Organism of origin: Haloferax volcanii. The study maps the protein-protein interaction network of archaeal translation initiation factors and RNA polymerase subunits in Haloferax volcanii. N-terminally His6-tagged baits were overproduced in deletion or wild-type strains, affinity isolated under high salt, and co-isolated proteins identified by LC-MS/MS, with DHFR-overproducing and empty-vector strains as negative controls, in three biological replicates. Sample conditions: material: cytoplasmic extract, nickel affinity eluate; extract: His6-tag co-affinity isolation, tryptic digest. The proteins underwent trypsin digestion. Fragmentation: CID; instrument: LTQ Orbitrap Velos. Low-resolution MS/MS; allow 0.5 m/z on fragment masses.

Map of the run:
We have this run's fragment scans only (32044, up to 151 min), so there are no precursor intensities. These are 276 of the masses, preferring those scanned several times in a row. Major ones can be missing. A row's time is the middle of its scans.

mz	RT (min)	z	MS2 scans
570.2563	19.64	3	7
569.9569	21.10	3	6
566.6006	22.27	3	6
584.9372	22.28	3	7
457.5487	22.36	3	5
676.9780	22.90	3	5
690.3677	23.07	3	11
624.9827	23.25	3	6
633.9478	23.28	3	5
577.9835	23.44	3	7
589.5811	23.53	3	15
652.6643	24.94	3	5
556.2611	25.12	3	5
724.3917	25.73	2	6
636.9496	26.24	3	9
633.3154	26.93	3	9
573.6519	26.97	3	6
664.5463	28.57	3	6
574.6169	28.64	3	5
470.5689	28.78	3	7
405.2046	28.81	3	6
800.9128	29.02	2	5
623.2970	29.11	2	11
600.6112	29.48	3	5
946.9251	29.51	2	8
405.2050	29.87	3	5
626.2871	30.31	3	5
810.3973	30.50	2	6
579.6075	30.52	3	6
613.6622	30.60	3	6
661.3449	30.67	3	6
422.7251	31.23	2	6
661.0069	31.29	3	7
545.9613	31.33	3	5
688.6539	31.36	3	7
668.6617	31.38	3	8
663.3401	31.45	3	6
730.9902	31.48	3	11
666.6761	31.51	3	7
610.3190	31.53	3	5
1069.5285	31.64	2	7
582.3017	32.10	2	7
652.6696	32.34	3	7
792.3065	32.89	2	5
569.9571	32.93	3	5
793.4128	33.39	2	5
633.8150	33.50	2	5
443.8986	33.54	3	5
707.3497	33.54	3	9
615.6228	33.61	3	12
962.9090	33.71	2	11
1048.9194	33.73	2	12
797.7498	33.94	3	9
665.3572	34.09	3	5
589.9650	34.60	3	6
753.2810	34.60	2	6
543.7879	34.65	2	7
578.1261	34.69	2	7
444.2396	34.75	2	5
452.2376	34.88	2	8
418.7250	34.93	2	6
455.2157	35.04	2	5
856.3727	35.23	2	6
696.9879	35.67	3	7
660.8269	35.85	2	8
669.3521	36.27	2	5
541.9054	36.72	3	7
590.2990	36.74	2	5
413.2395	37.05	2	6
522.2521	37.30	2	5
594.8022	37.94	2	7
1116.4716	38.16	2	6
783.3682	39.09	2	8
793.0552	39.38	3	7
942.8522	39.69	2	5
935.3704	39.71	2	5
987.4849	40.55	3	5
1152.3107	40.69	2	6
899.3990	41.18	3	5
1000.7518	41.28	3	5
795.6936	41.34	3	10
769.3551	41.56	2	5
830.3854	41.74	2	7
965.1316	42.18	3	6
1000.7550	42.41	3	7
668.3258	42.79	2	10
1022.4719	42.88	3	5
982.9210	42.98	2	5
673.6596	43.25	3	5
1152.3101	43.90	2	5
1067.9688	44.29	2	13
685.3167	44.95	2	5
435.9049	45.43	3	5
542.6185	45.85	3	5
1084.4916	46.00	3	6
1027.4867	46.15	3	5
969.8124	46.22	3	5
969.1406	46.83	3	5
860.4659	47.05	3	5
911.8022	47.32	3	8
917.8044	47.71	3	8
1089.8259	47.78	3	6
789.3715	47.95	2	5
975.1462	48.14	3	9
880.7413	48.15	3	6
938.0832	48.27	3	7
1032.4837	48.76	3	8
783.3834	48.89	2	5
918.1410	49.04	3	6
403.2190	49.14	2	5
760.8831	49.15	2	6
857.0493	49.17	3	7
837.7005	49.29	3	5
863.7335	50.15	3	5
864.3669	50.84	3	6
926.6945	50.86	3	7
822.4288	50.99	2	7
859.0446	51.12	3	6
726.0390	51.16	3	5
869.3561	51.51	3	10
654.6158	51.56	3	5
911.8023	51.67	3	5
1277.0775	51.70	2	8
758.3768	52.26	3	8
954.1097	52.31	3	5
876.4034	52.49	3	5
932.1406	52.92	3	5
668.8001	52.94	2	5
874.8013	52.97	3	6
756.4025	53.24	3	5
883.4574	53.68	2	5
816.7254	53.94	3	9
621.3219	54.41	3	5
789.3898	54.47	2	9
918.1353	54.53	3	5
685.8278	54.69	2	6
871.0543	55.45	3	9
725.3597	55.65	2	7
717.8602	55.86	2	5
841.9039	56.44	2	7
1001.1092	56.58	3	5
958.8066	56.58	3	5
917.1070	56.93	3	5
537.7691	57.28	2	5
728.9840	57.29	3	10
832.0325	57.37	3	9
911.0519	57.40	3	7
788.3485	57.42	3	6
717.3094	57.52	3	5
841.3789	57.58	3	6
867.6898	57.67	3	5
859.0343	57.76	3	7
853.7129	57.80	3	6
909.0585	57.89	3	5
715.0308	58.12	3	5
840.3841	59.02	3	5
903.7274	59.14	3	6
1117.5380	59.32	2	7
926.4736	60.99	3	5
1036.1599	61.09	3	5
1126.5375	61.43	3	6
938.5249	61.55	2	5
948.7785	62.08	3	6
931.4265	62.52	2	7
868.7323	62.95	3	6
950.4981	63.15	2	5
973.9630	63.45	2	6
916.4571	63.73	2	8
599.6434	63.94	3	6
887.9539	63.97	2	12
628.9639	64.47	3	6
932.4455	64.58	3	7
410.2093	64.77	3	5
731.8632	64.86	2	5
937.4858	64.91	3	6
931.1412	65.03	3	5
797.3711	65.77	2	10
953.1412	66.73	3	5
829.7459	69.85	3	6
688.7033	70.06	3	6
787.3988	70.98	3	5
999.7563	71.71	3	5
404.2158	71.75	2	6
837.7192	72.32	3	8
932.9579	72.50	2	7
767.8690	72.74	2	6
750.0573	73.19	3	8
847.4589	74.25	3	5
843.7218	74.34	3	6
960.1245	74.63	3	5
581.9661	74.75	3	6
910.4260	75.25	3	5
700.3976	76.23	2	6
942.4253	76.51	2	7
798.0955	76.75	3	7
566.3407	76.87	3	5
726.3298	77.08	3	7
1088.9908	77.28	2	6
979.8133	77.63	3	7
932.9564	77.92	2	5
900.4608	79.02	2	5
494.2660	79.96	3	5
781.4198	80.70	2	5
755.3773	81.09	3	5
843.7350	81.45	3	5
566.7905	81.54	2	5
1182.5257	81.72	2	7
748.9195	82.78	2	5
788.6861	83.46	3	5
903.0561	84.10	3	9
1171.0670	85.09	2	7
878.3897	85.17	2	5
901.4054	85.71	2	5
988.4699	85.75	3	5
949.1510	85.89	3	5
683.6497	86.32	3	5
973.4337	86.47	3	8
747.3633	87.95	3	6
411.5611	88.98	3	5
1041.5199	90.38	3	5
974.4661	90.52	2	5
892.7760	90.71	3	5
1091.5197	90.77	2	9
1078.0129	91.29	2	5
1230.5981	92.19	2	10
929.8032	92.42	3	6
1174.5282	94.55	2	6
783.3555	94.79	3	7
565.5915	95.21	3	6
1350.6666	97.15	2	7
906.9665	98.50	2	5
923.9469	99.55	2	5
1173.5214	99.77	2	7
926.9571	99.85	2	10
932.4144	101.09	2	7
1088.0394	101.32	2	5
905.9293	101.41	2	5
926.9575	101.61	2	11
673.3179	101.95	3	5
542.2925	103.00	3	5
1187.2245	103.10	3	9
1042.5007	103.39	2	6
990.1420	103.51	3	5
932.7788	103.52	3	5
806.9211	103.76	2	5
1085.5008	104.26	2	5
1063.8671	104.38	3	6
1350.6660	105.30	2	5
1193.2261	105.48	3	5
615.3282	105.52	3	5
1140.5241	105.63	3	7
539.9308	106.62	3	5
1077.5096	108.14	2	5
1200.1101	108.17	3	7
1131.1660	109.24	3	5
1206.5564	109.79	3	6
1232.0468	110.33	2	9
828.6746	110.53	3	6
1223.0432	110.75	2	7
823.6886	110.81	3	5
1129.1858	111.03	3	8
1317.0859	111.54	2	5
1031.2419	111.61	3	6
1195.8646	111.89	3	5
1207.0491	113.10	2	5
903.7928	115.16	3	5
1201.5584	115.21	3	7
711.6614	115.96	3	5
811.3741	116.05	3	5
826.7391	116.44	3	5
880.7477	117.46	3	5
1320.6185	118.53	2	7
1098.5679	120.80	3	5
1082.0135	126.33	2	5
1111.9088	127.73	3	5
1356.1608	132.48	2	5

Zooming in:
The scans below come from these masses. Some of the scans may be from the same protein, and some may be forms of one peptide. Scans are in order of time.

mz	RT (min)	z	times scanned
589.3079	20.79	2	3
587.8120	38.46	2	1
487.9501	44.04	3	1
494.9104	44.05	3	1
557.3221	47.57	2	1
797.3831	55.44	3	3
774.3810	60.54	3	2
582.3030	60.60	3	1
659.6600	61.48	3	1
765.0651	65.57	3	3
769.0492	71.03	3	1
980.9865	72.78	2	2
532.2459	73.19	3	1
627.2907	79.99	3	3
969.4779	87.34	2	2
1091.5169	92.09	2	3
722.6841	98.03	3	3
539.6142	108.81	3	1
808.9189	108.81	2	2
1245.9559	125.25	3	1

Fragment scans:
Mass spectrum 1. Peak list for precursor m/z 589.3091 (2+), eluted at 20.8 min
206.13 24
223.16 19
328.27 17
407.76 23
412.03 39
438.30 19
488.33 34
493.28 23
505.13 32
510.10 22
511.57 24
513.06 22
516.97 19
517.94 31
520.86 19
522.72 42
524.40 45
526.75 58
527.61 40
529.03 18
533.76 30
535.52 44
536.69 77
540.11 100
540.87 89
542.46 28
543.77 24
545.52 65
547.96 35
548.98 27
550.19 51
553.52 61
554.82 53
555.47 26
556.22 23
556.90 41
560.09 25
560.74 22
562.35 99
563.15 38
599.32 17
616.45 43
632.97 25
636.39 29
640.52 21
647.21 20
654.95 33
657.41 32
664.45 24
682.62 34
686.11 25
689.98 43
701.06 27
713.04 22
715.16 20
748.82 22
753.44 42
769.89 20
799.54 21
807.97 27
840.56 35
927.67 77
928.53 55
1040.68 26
Interpretation: HLSSAHAELGR, high, 98%
From: 3-hydroxy-3-methylglutaryl-coenzyme A reductase (hmgA, Q59468)
Annotation: 545.52: y5; 682.62: y6; 753.44: y7; 840.56: y8; 927.67: y9; 1040.68: y10; 520.86: y10 2+; 928.53: y9 iso1

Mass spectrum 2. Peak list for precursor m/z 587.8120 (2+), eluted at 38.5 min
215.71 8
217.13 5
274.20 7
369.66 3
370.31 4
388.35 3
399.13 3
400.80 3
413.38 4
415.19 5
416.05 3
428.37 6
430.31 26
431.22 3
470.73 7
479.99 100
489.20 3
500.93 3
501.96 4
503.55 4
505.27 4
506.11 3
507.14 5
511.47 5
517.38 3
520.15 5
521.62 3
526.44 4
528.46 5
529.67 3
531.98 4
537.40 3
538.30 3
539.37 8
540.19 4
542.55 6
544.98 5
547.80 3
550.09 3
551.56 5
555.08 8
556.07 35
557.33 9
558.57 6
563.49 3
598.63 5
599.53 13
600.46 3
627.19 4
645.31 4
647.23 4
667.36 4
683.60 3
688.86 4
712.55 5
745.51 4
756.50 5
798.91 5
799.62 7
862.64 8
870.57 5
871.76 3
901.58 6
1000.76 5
Interpretation: TDAASLADRVR, medium, 80%
From: 3-hydroxy-3-methylglutaryl-coenzyme A reductase (hmgA, Q59468), if the peptide is right
Annotation: 274.20: y2; 430.31: y3; 479.99: y9 2+; 217.13: b2; 901.58: b9; 599.53: y5-NH3; 431.22: y3 iso1; 600.46: y5-NH3 iso1

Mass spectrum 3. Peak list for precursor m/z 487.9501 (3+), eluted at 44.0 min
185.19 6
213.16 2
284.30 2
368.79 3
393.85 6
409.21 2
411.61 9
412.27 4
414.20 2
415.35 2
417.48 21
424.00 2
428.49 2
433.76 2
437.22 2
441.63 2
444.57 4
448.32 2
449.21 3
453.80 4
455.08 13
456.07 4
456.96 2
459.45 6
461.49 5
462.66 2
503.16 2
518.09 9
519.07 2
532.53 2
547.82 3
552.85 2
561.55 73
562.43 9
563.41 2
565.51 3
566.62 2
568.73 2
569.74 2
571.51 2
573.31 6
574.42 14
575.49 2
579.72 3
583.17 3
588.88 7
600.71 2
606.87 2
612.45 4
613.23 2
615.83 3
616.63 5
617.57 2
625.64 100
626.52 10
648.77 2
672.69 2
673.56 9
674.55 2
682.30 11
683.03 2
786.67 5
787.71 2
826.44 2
Interpretation: VLKSGMTRAPVFR, high, 99%
From: 3-hydroxy-3-methylglutaryl-coenzyme A reductase (hmgA, Q59468)
Annotation: 518.09: y4; 561.55: y10 2+; 625.64: y11 2+; 417.48: y11 3+; 682.30: y12 2+; 455.08: y12 3+; 437.22: b8 2+; 519.07: y4 iso1

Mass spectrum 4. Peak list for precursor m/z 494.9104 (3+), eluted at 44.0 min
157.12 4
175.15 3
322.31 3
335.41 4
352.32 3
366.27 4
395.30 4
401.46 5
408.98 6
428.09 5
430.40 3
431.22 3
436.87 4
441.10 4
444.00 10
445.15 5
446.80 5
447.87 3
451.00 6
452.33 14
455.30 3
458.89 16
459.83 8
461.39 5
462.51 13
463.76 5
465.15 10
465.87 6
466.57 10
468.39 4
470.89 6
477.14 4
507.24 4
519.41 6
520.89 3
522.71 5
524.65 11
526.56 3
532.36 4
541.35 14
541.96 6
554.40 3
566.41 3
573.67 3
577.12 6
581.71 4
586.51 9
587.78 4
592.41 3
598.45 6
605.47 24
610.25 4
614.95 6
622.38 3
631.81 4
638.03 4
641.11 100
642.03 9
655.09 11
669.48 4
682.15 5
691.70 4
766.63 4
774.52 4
Interpretation: TTAGAPELSDDHLR, high, 99%
From: 2-succinyl-5-enolpyruvyl-6-hydroxy-3-cyclohexene-1-carboxylate synthase (menD, A0A8T5CXI7)
Annotation: 541.35: y9 2+; 605.47: y11 2+; 641.11: y12 2+; 655.09: b13 2+ or y5

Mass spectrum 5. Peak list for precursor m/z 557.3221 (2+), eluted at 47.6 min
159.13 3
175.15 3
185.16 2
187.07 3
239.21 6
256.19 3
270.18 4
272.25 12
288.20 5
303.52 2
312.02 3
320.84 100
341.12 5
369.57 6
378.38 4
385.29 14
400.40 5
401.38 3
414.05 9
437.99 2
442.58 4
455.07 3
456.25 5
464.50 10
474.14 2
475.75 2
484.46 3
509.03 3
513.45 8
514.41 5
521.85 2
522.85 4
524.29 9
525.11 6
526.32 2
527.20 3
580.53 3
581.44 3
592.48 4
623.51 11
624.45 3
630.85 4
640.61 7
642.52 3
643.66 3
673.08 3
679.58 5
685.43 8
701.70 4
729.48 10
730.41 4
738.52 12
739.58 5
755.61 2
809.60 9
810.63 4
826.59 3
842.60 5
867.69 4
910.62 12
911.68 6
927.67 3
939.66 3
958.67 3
Interpretation: SVTADVRIPR, high, 99%
From: 3-hydroxy-3-methylglutaryl-coenzyme A reductase (hmgA, Q59468)
Annotation: 175.15: y1; 272.25: y2; 385.29: y3; 320.84: y5 2+; 755.61: y6; 826.59: y7; 414.05: y7 2+; 927.67: y8; 464.50: y8 2+; 288.20: b3; 729.48: b7; 842.60: b8; 939.66: b9; 623.51: y5-NH3; 738.52: y6-NH3; 809.60: y7-NH3; 910.62: y8-NH3; 270.18: b3-H2O; 456.25: b5-H2O; 159.13: a2; 624.45: y5-NH3 iso1; 730.41: b7 iso1; 739.58: y6-NH3 iso1; 810.63: y7-NH3 iso1

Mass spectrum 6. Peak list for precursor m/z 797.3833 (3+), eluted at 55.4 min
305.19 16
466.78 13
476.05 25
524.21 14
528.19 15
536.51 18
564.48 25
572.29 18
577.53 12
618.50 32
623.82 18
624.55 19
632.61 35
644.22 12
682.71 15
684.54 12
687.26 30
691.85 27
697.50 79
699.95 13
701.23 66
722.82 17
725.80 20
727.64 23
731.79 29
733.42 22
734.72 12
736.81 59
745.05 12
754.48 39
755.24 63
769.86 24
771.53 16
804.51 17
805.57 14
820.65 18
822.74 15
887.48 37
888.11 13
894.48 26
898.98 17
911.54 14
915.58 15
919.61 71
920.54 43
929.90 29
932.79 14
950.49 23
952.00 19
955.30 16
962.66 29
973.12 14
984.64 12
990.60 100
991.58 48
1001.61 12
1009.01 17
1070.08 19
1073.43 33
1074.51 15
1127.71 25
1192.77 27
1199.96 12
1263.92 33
Interpretation: EGDLRLHELEAHADADTAAEAR, high, 99%
From: 3-hydroxy-3-methylglutaryl-coenzyme A reductase (hmgA, Q59468)
Annotation: 618.50: y6; 733.42: y7; 804.51: y8; 919.61: y9; 990.60: y10; 1127.71: y11; 564.48: y11 2+; 697.50: y19 3+; 684.54: b6; 950.49: b8; 476.05: b8 2+; 1192.77: b10; 1263.92: b11; 632.61: b11 2+; 701.23: b12 2+; 736.81: b13 2+; 973.12: b18 2+; 1073.43: b20 2+; 727.64: b13-H2O 2+; 820.65: b15-H2O 2+; 920.54: y9 iso1; 991.58: y10 iso1

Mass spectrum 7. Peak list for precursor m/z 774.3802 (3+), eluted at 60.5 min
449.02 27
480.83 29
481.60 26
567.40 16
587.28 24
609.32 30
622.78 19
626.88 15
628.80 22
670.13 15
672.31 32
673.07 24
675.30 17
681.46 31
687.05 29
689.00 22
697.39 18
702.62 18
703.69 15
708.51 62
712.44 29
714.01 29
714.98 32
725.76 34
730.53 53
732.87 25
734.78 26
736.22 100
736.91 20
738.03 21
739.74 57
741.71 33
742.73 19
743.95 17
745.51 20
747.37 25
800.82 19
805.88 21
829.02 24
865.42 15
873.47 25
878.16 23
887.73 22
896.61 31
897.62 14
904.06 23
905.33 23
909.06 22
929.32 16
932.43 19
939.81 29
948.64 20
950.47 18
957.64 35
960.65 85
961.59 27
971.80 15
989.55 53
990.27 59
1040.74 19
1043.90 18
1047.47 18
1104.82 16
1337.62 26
Interpretation: DTKGIGRGFGLDGSPEM[+15.9949]VQNAR, fairly high, 90%
From: Class I SAM-dependent methyltransferase (JK351_06460, A0A8T5C9S0)
Annotation: 587.28: y5; 960.65: y8; 1047.47: y9; 1104.82: y10; 904.06: y17 2+; 736.22: y21 3+; 609.32: b12 2+; 681.46: b14 2+; 961.59: y8 iso1

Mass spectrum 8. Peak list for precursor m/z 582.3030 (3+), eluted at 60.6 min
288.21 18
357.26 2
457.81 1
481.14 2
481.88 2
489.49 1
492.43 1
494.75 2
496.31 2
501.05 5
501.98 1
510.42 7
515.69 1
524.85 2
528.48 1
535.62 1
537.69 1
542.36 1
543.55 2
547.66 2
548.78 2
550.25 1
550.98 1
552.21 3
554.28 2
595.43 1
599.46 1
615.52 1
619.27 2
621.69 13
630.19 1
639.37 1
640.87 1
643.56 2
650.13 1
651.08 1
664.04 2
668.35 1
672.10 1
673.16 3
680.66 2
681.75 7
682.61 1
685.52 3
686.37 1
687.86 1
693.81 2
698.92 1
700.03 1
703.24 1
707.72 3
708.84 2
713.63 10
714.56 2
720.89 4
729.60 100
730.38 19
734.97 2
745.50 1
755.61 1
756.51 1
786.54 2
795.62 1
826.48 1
Interpretation: TDAASLADRVREGDLR, high, 99%
From: 3-hydroxy-3-methylglutaryl-coenzyme A reductase (hmgA, Q59468)
Annotation: 693.81: y12 2+; 510.42: y14 3+; 548.78: y15 3+; 288.21: y2 or b3; 729.60: y13 2+ or b14 2+

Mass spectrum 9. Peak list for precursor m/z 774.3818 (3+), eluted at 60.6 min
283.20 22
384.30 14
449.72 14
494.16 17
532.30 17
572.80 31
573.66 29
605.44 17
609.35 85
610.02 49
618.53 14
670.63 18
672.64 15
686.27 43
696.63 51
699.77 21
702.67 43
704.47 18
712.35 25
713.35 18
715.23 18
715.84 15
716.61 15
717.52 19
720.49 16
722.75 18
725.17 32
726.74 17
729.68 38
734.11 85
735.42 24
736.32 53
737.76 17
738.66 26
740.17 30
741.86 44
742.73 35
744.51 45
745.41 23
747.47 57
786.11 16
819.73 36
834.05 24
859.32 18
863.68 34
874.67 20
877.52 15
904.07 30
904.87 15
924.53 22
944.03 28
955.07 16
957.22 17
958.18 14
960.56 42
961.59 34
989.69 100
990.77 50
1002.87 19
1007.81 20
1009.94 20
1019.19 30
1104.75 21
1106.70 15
Same precursor as scan 7 and at about the same time. The peaks in common include scan 7's b12 2+, y8, y10, y17 2+ and y21 3+.
Interpretation: DTKGIGRGFGLDGSPEM[+15.9949]VQNAR, fairly high, 90%
From: Class I SAM-dependent methyltransferase (JK351_06460, A0A8T5C9S0)
Annotation: 863.68: y7; 960.56: y8; 1104.75: y10; 904.07: y17 2+; 702.67: y20 3+; 736.32: y21 3+; 989.69: b10; 609.35: b12 2+; 717.52: y6-NH3; 384.30: b4-H2O; 672.64: b14-H2O 2+; 990.77: b10 iso1

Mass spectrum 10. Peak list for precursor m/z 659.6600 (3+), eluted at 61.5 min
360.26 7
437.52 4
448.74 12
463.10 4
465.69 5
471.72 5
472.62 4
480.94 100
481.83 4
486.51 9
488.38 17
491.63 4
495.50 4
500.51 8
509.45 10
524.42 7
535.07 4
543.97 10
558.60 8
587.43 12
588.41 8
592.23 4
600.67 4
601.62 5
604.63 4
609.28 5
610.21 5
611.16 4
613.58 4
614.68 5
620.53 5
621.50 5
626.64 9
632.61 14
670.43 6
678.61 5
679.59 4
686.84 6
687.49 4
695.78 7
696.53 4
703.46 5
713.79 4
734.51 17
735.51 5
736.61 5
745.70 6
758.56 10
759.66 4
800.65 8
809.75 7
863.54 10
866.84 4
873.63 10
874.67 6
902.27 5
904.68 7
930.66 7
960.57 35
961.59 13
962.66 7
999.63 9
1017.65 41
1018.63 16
Against scan 7, the neutral mass is about 344.16 Da lighter. Recurring here: scan 7's y5 and y8. Shifted by that mass, divided by the ion's charge: that scan's b14 2+ to 509.45 (b11 2+ here).
Interpretation: GIGRGFGLDGSPEM[+15.9949]VQNAR, high, 99%
From: Class I SAM-dependent methyltransferase (JK351_06460, A0A8T5C9S0)
Annotation: 360.26: y3; 488.38: y4; 587.43: y5; 734.51: y6; 863.54: y7; 960.57: y8; 480.94: y8 2+; 524.42: y9 2+; 758.56: b8; 873.63: b9; 930.66: b10; 1017.65: b11; 509.45: b11 2+; 543.97: y10-H2O 2+; 999.63: b11-H2O; 500.51: b11-H2O 2+; 735.51: y6 iso1; 759.66: b8 iso1; 874.67: b9 iso1; 961.59: y8 iso1; 1018.63: b11 iso1

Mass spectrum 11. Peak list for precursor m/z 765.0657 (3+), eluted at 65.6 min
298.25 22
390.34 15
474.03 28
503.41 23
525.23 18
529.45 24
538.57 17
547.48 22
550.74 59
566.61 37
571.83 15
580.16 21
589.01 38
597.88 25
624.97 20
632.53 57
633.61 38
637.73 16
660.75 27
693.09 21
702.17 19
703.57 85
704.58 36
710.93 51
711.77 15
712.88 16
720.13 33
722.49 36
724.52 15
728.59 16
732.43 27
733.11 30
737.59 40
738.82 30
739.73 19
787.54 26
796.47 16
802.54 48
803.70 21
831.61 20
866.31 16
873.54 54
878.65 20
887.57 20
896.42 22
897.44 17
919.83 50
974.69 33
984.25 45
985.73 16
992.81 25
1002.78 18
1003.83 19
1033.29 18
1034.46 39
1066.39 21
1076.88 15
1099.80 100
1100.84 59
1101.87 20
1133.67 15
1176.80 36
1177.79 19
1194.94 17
Interpretation: EVVEERLHTTPEAVAELNTR, high, 99%
From: 3-hydroxy-3-methylglutaryl-coenzyme A reductase (hmgA, Q59468)
Annotation: 390.34: y3; 503.41: y4; 632.53: y5; 703.57: y6; 802.54: y7; 873.54: y8; 1002.78: y9; 1099.80: y10; 550.74: y10 2+; 720.13: y13 2+; 1033.29: y18 2+; 722.49: y19 3+; 992.81: b8; 547.48: b9 2+; 1194.94: b10; 710.93: b12 2+; 831.61: b15 2+; 896.42: b16 2+; 985.73: y9-NH3; 724.52: b6-H2O; 637.73: b11-H2O 2+; 702.17: b12-H2O 2+; 597.88: b10 2+ or b16 3+; 974.69: b8-H2O or y17-H2O 2+; 704.58: y6 iso1; 803.70: y7 iso1; 1100.84: y10 iso1

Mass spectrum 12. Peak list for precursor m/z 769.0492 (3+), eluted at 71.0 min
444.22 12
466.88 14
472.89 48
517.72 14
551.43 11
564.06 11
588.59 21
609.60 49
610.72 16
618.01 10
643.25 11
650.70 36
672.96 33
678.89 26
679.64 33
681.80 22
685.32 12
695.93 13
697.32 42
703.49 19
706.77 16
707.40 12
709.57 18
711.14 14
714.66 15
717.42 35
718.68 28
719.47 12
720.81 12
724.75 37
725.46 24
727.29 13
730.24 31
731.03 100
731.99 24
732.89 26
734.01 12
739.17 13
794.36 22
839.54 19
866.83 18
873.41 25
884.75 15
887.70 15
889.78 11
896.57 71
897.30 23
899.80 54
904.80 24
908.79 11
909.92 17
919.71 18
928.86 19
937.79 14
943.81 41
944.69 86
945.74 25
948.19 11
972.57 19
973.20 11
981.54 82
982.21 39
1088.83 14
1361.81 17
Against scan 7, the neutral mass is about 15.99 Da lighter. The peaks in common include that scan's b12 2+. Shifted by that mass, divided by the ion's charge: that scan's y8 to 944.69, y21 3+ to 731.03.
Interpretation: DTKGIGRGFGLDGSPEMVQNAR, fairly high, 90%
From: Class I SAM-dependent methyltransferase (JK351_06460, A0A8T5C9S0)
Annotation: 944.69: y8; 472.89: y8 2+; 697.32: y20 3+; 731.03: y21 3+; 466.88: b9 2+; 609.60: b12 2+; 1361.81: b14; 730.24: b15 2+; 794.36: b16 2+; 909.92: b18 2+; 945.74: y8 iso1

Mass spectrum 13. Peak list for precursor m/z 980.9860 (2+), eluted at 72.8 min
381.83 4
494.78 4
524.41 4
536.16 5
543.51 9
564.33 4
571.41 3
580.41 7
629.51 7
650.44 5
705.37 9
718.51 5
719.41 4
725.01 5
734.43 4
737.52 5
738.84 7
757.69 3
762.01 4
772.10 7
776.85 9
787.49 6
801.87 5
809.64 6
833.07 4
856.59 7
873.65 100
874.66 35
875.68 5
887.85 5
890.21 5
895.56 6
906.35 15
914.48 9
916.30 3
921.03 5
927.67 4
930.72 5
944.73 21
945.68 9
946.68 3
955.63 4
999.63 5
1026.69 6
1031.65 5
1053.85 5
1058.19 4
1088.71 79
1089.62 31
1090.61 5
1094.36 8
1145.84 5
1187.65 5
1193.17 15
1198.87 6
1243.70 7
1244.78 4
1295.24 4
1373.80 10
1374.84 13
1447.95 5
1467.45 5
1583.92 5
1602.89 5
Against scan 10, the neutral mass is about 16.00 Da lighter. The peaks in common include that scan's b9 and b10. Moved by the same mass: scan 10's y6 to 718.51, y8 to 944.73.
Interpretation: GIGRGFGLDGSPEMVQNAR, high, 99%
From: Class I SAM-dependent methyltransferase (JK351_06460, A0A8T5C9S0)
Annotation: 718.51: y6; 944.73: y8; 1031.65: y9; 1088.71: y10; 1373.80: y13; 873.65: b9; 930.72: b10; 1243.70: b13; 1374.84: b14; 927.67: y8-NH3; 571.41: b6-NH3; 856.59: b9-NH3; 999.63: b11-H2O; 1583.92: b16-H2O; 874.66: b9 iso1; 945.68: y8 iso1; 1089.62: y10 iso1; 1244.78: b13 iso1

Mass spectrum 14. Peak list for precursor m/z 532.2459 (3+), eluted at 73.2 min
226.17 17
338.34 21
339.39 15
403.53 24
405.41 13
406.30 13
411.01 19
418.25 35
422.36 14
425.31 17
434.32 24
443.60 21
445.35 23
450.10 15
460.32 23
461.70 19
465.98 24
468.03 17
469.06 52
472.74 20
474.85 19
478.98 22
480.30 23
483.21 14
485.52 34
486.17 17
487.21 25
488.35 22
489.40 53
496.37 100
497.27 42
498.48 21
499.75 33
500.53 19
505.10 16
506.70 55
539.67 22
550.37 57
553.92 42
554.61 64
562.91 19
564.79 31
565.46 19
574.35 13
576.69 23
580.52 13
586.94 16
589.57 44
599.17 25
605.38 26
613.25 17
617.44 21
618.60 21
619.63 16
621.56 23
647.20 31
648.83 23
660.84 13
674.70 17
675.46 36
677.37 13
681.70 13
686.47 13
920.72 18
Interpretation: SVRDEFDAWAADGR, medium, 80%
From: Class I SAM-dependent methyltransferase (JK351_06460, A0A8T5C9S0), if the peptide is right
Annotation: 418.25: y4; 489.40: y5; 675.46: y6; 505.10: y9 2+; 425.31: b7 2+; 553.92: b9 2+; 589.57: b10 2+

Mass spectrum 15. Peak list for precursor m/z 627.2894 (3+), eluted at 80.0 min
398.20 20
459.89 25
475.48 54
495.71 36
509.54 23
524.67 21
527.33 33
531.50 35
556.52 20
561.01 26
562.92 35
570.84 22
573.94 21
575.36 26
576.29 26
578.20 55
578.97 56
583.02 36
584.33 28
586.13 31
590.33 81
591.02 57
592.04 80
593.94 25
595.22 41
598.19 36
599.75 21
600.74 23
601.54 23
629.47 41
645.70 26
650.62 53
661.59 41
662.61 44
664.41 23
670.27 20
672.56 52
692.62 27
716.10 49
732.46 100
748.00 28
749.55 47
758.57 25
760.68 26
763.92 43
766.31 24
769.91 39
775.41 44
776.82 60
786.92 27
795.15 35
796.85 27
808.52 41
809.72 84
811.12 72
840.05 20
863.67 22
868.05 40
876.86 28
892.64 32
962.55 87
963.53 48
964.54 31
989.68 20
Interpretation: [+42.0106]-SVRDEFDAWAADGRDK, high, 99%
From: Class I SAM-dependent methyltransferase (JK351_06460, A0A8T5C9S0)
Annotation: 475.48: y4; 590.33: y5; 661.59: y6; 732.46: y7; 459.89: y8 2+; 989.68: y9; 495.71: y9 2+; 629.47: b5; 962.55: b8; 758.57: b6-H2O; 963.53: b8 iso1

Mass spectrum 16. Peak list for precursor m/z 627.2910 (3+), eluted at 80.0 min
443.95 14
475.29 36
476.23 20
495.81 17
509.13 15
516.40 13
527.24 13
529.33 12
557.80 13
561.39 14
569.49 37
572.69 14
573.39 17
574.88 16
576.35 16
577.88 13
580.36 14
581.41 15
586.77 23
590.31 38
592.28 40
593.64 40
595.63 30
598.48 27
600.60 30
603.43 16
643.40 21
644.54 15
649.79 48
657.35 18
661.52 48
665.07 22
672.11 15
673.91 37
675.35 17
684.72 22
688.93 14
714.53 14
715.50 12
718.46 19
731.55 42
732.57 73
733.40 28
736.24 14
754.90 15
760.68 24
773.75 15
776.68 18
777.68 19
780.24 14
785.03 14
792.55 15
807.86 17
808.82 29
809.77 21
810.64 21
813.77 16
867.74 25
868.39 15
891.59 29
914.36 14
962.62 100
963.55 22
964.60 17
Same precursor as scan 15 and at about the same time. Recurring here: that scan's b8, y4, y5, y6 and y7.
Interpretation: [+42.0106]-SVRDEFDAWAADGRDK, high, 99%
From: Class I SAM-dependent methyltransferase (JK351_06460, A0A8T5C9S0)
Annotation: 475.29: y4; 590.31: y5; 661.52: y6; 732.57: y7; 891.59: b7; 962.62: b8; 574.88: b9 2+; 714.53: y7-H2O; 733.40: y7 iso1; 963.55: b8 iso1

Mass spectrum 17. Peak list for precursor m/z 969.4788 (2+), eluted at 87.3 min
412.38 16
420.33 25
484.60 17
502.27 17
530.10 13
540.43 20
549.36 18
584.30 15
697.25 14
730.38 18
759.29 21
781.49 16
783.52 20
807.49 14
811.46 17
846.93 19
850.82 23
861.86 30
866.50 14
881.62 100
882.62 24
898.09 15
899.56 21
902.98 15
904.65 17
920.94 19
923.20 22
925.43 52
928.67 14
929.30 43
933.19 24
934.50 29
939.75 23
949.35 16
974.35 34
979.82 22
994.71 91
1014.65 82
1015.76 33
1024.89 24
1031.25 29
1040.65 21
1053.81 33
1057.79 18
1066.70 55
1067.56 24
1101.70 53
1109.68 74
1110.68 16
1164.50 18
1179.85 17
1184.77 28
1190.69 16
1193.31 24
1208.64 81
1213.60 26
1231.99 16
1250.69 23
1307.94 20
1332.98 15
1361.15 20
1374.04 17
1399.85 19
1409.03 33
Interpretation: VEEGDTVVDLGTGSGYALR, medium, 75%
From: Class I SAM-dependent methyltransferase (JK351_06460, A0A8T5C9S0), if the peptide is right
Annotation: 881.62: y9; 994.71: y10; 1109.68: y11; 1208.64: y12; 1307.94: y13; 1409.03: y14; 730.38: b7; 1057.79: b10; 807.49: y8-NH3; 811.46: b8-H2O; 502.27: a5; 882.62: y9 iso1; 1110.68: y11 iso1

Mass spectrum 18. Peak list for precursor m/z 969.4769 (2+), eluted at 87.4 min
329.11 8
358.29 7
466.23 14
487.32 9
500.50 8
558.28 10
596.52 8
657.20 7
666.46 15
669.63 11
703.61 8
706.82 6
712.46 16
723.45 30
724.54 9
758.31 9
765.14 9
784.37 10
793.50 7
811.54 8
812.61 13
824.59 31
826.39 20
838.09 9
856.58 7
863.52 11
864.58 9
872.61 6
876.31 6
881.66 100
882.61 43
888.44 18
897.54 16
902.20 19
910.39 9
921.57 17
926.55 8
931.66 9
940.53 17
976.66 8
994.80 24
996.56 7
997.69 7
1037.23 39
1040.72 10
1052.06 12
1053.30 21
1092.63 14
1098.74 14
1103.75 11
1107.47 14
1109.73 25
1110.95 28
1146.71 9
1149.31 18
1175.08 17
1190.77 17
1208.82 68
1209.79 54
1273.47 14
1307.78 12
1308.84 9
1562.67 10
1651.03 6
Interpretation: VEEGDTVVDLGTGSGYALR, high, 99%
From: Class I SAM-dependent methyltransferase (JK351_06460, A0A8T5C9S0)
Annotation: 666.46: y6; 723.45: y7; 824.59: y8; 881.66: y9; 994.80: y10; 1109.73: y11; 1208.82: y12; 1307.78: y13; 358.29: b3; 1651.03: b17; 863.52: y9-H2O; 976.66: y10-H2O; 1092.63: y11-NH3; 1190.77: y12-H2O; 712.46: b7-H2O; 811.54: b8-H2O; 926.55: b9-H2O; 724.54: y7 iso1; 882.61: y9 iso1; 1209.79: y12 iso1; 1308.84: y13 iso1

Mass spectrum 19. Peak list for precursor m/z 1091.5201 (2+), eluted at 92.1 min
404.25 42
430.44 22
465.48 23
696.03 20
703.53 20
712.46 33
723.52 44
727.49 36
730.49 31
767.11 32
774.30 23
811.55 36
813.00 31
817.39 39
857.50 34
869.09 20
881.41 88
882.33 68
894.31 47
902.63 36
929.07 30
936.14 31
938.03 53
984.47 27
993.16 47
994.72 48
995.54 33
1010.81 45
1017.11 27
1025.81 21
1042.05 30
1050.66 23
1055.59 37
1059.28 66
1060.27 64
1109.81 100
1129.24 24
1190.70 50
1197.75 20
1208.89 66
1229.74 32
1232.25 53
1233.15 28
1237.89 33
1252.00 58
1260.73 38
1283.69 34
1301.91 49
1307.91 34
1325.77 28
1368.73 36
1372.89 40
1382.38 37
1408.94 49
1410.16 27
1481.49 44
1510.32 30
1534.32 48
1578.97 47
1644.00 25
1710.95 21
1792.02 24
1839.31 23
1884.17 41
Compared with scan 18, the neutral mass is about 244.09 Da heavier. Shared peaks include scan 18's y7, y9, y10, y11, y12 and y13.
Interpretation: M[+15.9949]PVEEGDTVVDLGTGSGYALR, fairly high, 90%
From: Class I SAM-dependent methyltransferase (JK351_06460, A0A8T5C9S0)
Annotation: 723.52: y7; 881.41: y9; 994.72: y10; 1109.81: y11; 1208.89: y12; 1307.91: y13; 1408.94: y14; 1839.31: y18; 774.30: b7; 1301.91: b12; 696.03: y14-H2O 2+; 857.50: b8-H2O; 995.54: y10 iso1

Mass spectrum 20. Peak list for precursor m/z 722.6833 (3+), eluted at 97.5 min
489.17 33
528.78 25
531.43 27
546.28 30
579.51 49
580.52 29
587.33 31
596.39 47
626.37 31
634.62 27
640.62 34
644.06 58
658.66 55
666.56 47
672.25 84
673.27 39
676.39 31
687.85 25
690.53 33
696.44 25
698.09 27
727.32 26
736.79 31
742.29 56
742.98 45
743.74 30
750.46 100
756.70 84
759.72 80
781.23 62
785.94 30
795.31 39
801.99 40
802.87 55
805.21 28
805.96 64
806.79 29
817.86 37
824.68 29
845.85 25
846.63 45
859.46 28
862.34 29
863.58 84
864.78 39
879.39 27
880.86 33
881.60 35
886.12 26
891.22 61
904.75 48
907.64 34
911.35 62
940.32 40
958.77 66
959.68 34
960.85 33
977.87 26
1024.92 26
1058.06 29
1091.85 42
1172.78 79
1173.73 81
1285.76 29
Compared with scan 18, this peptide measures about 228.09 Da heavier. Shared peaks include that scan's y6, y8 and y9.
Interpretation: MPVEEGDTVVDLGTGSGYALR, fairly high, 90%
From: Class I SAM-dependent methyltransferase (JK351_06460, A0A8T5C9S0)
Annotation: 579.51: y5; 666.56: y6; 824.68: y8; 881.60: y9; 859.46: b8; 958.77: b9; 1172.78: b11; 1285.76: b12; 672.25: b13 2+; 904.75: b18 2+; 940.32: b19 2+; 634.62: b12-H2O 2+; 959.68: b9 iso1

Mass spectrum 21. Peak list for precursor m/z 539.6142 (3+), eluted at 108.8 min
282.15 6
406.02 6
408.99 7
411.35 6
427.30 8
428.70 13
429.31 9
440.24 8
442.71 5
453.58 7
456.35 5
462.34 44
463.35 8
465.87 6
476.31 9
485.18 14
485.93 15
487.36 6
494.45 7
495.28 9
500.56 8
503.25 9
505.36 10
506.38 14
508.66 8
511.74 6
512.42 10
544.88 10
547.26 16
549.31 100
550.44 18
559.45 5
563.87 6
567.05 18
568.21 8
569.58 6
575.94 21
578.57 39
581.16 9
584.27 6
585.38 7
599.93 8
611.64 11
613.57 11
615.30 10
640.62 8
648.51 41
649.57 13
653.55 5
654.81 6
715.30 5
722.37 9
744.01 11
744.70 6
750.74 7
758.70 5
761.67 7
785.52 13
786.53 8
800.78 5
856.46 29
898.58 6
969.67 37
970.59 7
Interpretation: VADVAEAEALVSWTR, high, 99%
From: 3-hydroxy-3-methylglutaryl-coenzyme A reductase (hmgA, Q59468)
Annotation: 462.34: y3; 549.31: y4; 648.51: y5; 761.67: y6; 456.35: b5; 585.38: b6; 785.52: b8; 856.46: b9; 428.70: b9 2+; 969.67: b10; 578.57: b12 2+; 476.31: b10-H2O 2+; 463.35: y3 iso1; 550.44: y4 iso1; 649.57: y5 iso1; 786.53: b8 iso1; 970.59: b10 iso1

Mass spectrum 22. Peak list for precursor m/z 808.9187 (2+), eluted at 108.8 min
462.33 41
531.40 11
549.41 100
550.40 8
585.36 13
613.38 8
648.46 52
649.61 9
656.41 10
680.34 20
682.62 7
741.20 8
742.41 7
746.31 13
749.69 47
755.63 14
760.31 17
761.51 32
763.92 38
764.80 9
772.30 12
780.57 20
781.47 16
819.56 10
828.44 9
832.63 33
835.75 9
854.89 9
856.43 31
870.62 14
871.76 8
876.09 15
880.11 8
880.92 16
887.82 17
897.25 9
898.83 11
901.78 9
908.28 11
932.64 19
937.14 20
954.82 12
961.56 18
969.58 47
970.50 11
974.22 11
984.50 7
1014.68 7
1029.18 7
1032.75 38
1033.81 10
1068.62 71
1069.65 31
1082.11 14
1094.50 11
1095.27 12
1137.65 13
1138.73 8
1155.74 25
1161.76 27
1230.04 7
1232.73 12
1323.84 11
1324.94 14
The same neutral mass as scan 21, at another charge and at about the same time. The peaks in common include that scan's b6, b9, b10, y3, y4, y5 and y6.
Interpretation: VADVAEAEALVSWTR, high, 99%
From: 3-hydroxy-3-methylglutaryl-coenzyme A reductase (hmgA, Q59468)
Annotation: 462.33: y3; 549.41: y4; 648.46: y5; 761.51: y6; 832.63: y7; 961.56: y8; 1032.75: y9; 1161.76: y10; 1232.73: y11; 585.36: b6; 656.41: b7; 856.43: b9; 969.58: b10; 1068.62: b11; 1155.74: b12; 531.40: y4-H2O; 1014.68: y9-H2O; 1137.65: b12-H2O; 1323.84: b13-H2O; 550.40: y4 iso1; 649.61: y5 iso1; 970.50: b10 iso1; 1033.81: y9 iso1; 1069.65: b11 iso1; 1138.73: b12-H2O iso1

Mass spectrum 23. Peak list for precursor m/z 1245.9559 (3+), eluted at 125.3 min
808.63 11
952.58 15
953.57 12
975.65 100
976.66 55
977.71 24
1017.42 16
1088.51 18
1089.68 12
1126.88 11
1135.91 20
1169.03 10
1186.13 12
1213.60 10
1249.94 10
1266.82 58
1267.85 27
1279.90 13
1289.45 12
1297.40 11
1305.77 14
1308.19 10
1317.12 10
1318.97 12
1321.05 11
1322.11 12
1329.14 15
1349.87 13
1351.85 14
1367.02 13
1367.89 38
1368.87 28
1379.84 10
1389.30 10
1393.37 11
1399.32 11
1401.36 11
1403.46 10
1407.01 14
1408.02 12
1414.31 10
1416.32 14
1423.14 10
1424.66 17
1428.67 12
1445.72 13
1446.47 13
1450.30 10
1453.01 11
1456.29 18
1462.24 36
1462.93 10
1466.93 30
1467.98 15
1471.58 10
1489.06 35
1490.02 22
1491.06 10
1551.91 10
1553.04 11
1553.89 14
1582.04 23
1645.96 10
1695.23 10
Interpretation: DNFAALKEAAEETTNHGELLDVTPYVVGNSVYLR, fairly high, 90%
From: 3-hydroxy-3-methylglutaryl-coenzyme A reductase (hmgA, Q59468)
Annotation: 808.63: y7; 1266.82: y11; 1367.89: y12; 1466.93: y13; 1582.04: y14; 1424.66: y26 2+; 1489.06: y27 2+; 1553.04: y28 2+; 1135.91: b21 2+; 1349.87: y12-H2O; 1267.85: y11 iso1; 1368.87: y12 iso1; 1467.98: y13 iso1

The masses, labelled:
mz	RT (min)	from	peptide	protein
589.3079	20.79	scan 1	HLSSAHAELGR	hmgA
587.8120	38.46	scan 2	TDAASLADRVR (uncertain)	hmgA, if the peptide is right
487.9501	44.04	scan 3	VLKSGMTRAPVFR	hmgA
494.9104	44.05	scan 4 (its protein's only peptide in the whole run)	TTAGAPELSDDHLR	menD (rests on one peptide)
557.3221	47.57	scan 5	SVTADVRIPR	hmgA
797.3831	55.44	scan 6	EGDLRLHELEAHADADTAAEAR	hmgA
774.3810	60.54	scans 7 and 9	DTKGIGRGFGLDGSPEM[+15.9949]VQNAR	Class I SAM-dependent methyltransferase (A0A8T5C9S0)
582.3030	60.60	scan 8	TDAASLADRVREGDLR	hmgA
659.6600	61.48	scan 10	GIGRGFGLDGSPEM[+15.9949]VQNAR	Class I SAM-dependent methyltransferase (A0A8T5C9S0)
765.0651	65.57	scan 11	EVVEERLHTTPEAVAELNTR	hmgA
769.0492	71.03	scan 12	DTKGIGRGFGLDGSPEMVQNAR	Class I SAM-dependent methyltransferase (A0A8T5C9S0)
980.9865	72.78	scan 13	GIGRGFGLDGSPEMVQNAR	Class I SAM-dependent methyltransferase (A0A8T5C9S0)
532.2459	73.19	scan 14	SVRDEFDAWAADGR (uncertain)	Class I SAM-dependent methyltransferase (A0A8T5C9S0), if the peptide is right
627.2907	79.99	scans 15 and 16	[+42.0106]-SVRDEFDAWAADGRDK	Class I SAM-dependent methyltransferase (A0A8T5C9S0)
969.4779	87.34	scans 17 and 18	VEEGDTVVDLGTGSGYALR	Class I SAM-dependent methyltransferase (A0A8T5C9S0)
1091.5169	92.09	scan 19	M[+15.9949]PVEEGDTVVDLGTGSGYALR	Class I SAM-dependent methyltransferase (A0A8T5C9S0)
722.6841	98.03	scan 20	MPVEEGDTVVDLGTGSGYALR	Class I SAM-dependent methyltransferase (A0A8T5C9S0)
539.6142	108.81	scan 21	VADVAEAEALVSWTR	hmgA
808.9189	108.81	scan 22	VADVAEAEALVSWTR	hmgA
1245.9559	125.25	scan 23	DNFAALKEAAEETTNHGELLDVTPYVVGNSVYLR	hmgA

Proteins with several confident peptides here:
- Scans 1, 3, 5, 6, 8, 11, 21, 22 and 23: 8 peptides of 3-hydroxy-3-methylglutaryl-coenzyme A reductase (hmgA, Q59468). These scans cover residues 2-34, 123-184, 242-271 and 393-403 of its 403 residues. Scan 2 may belong here too.
- Scans 7, 9, 10, 12, 13, 15, 16, 18, 19 and 20: 5 peptides of Class I SAM-dependent methyltransferase (JK351_06460, A0A8T5C9S0). These scans cover residues 2-17, 34-54 and 58-79 of its 226 residues. Scans 14 and 17 may belong here too.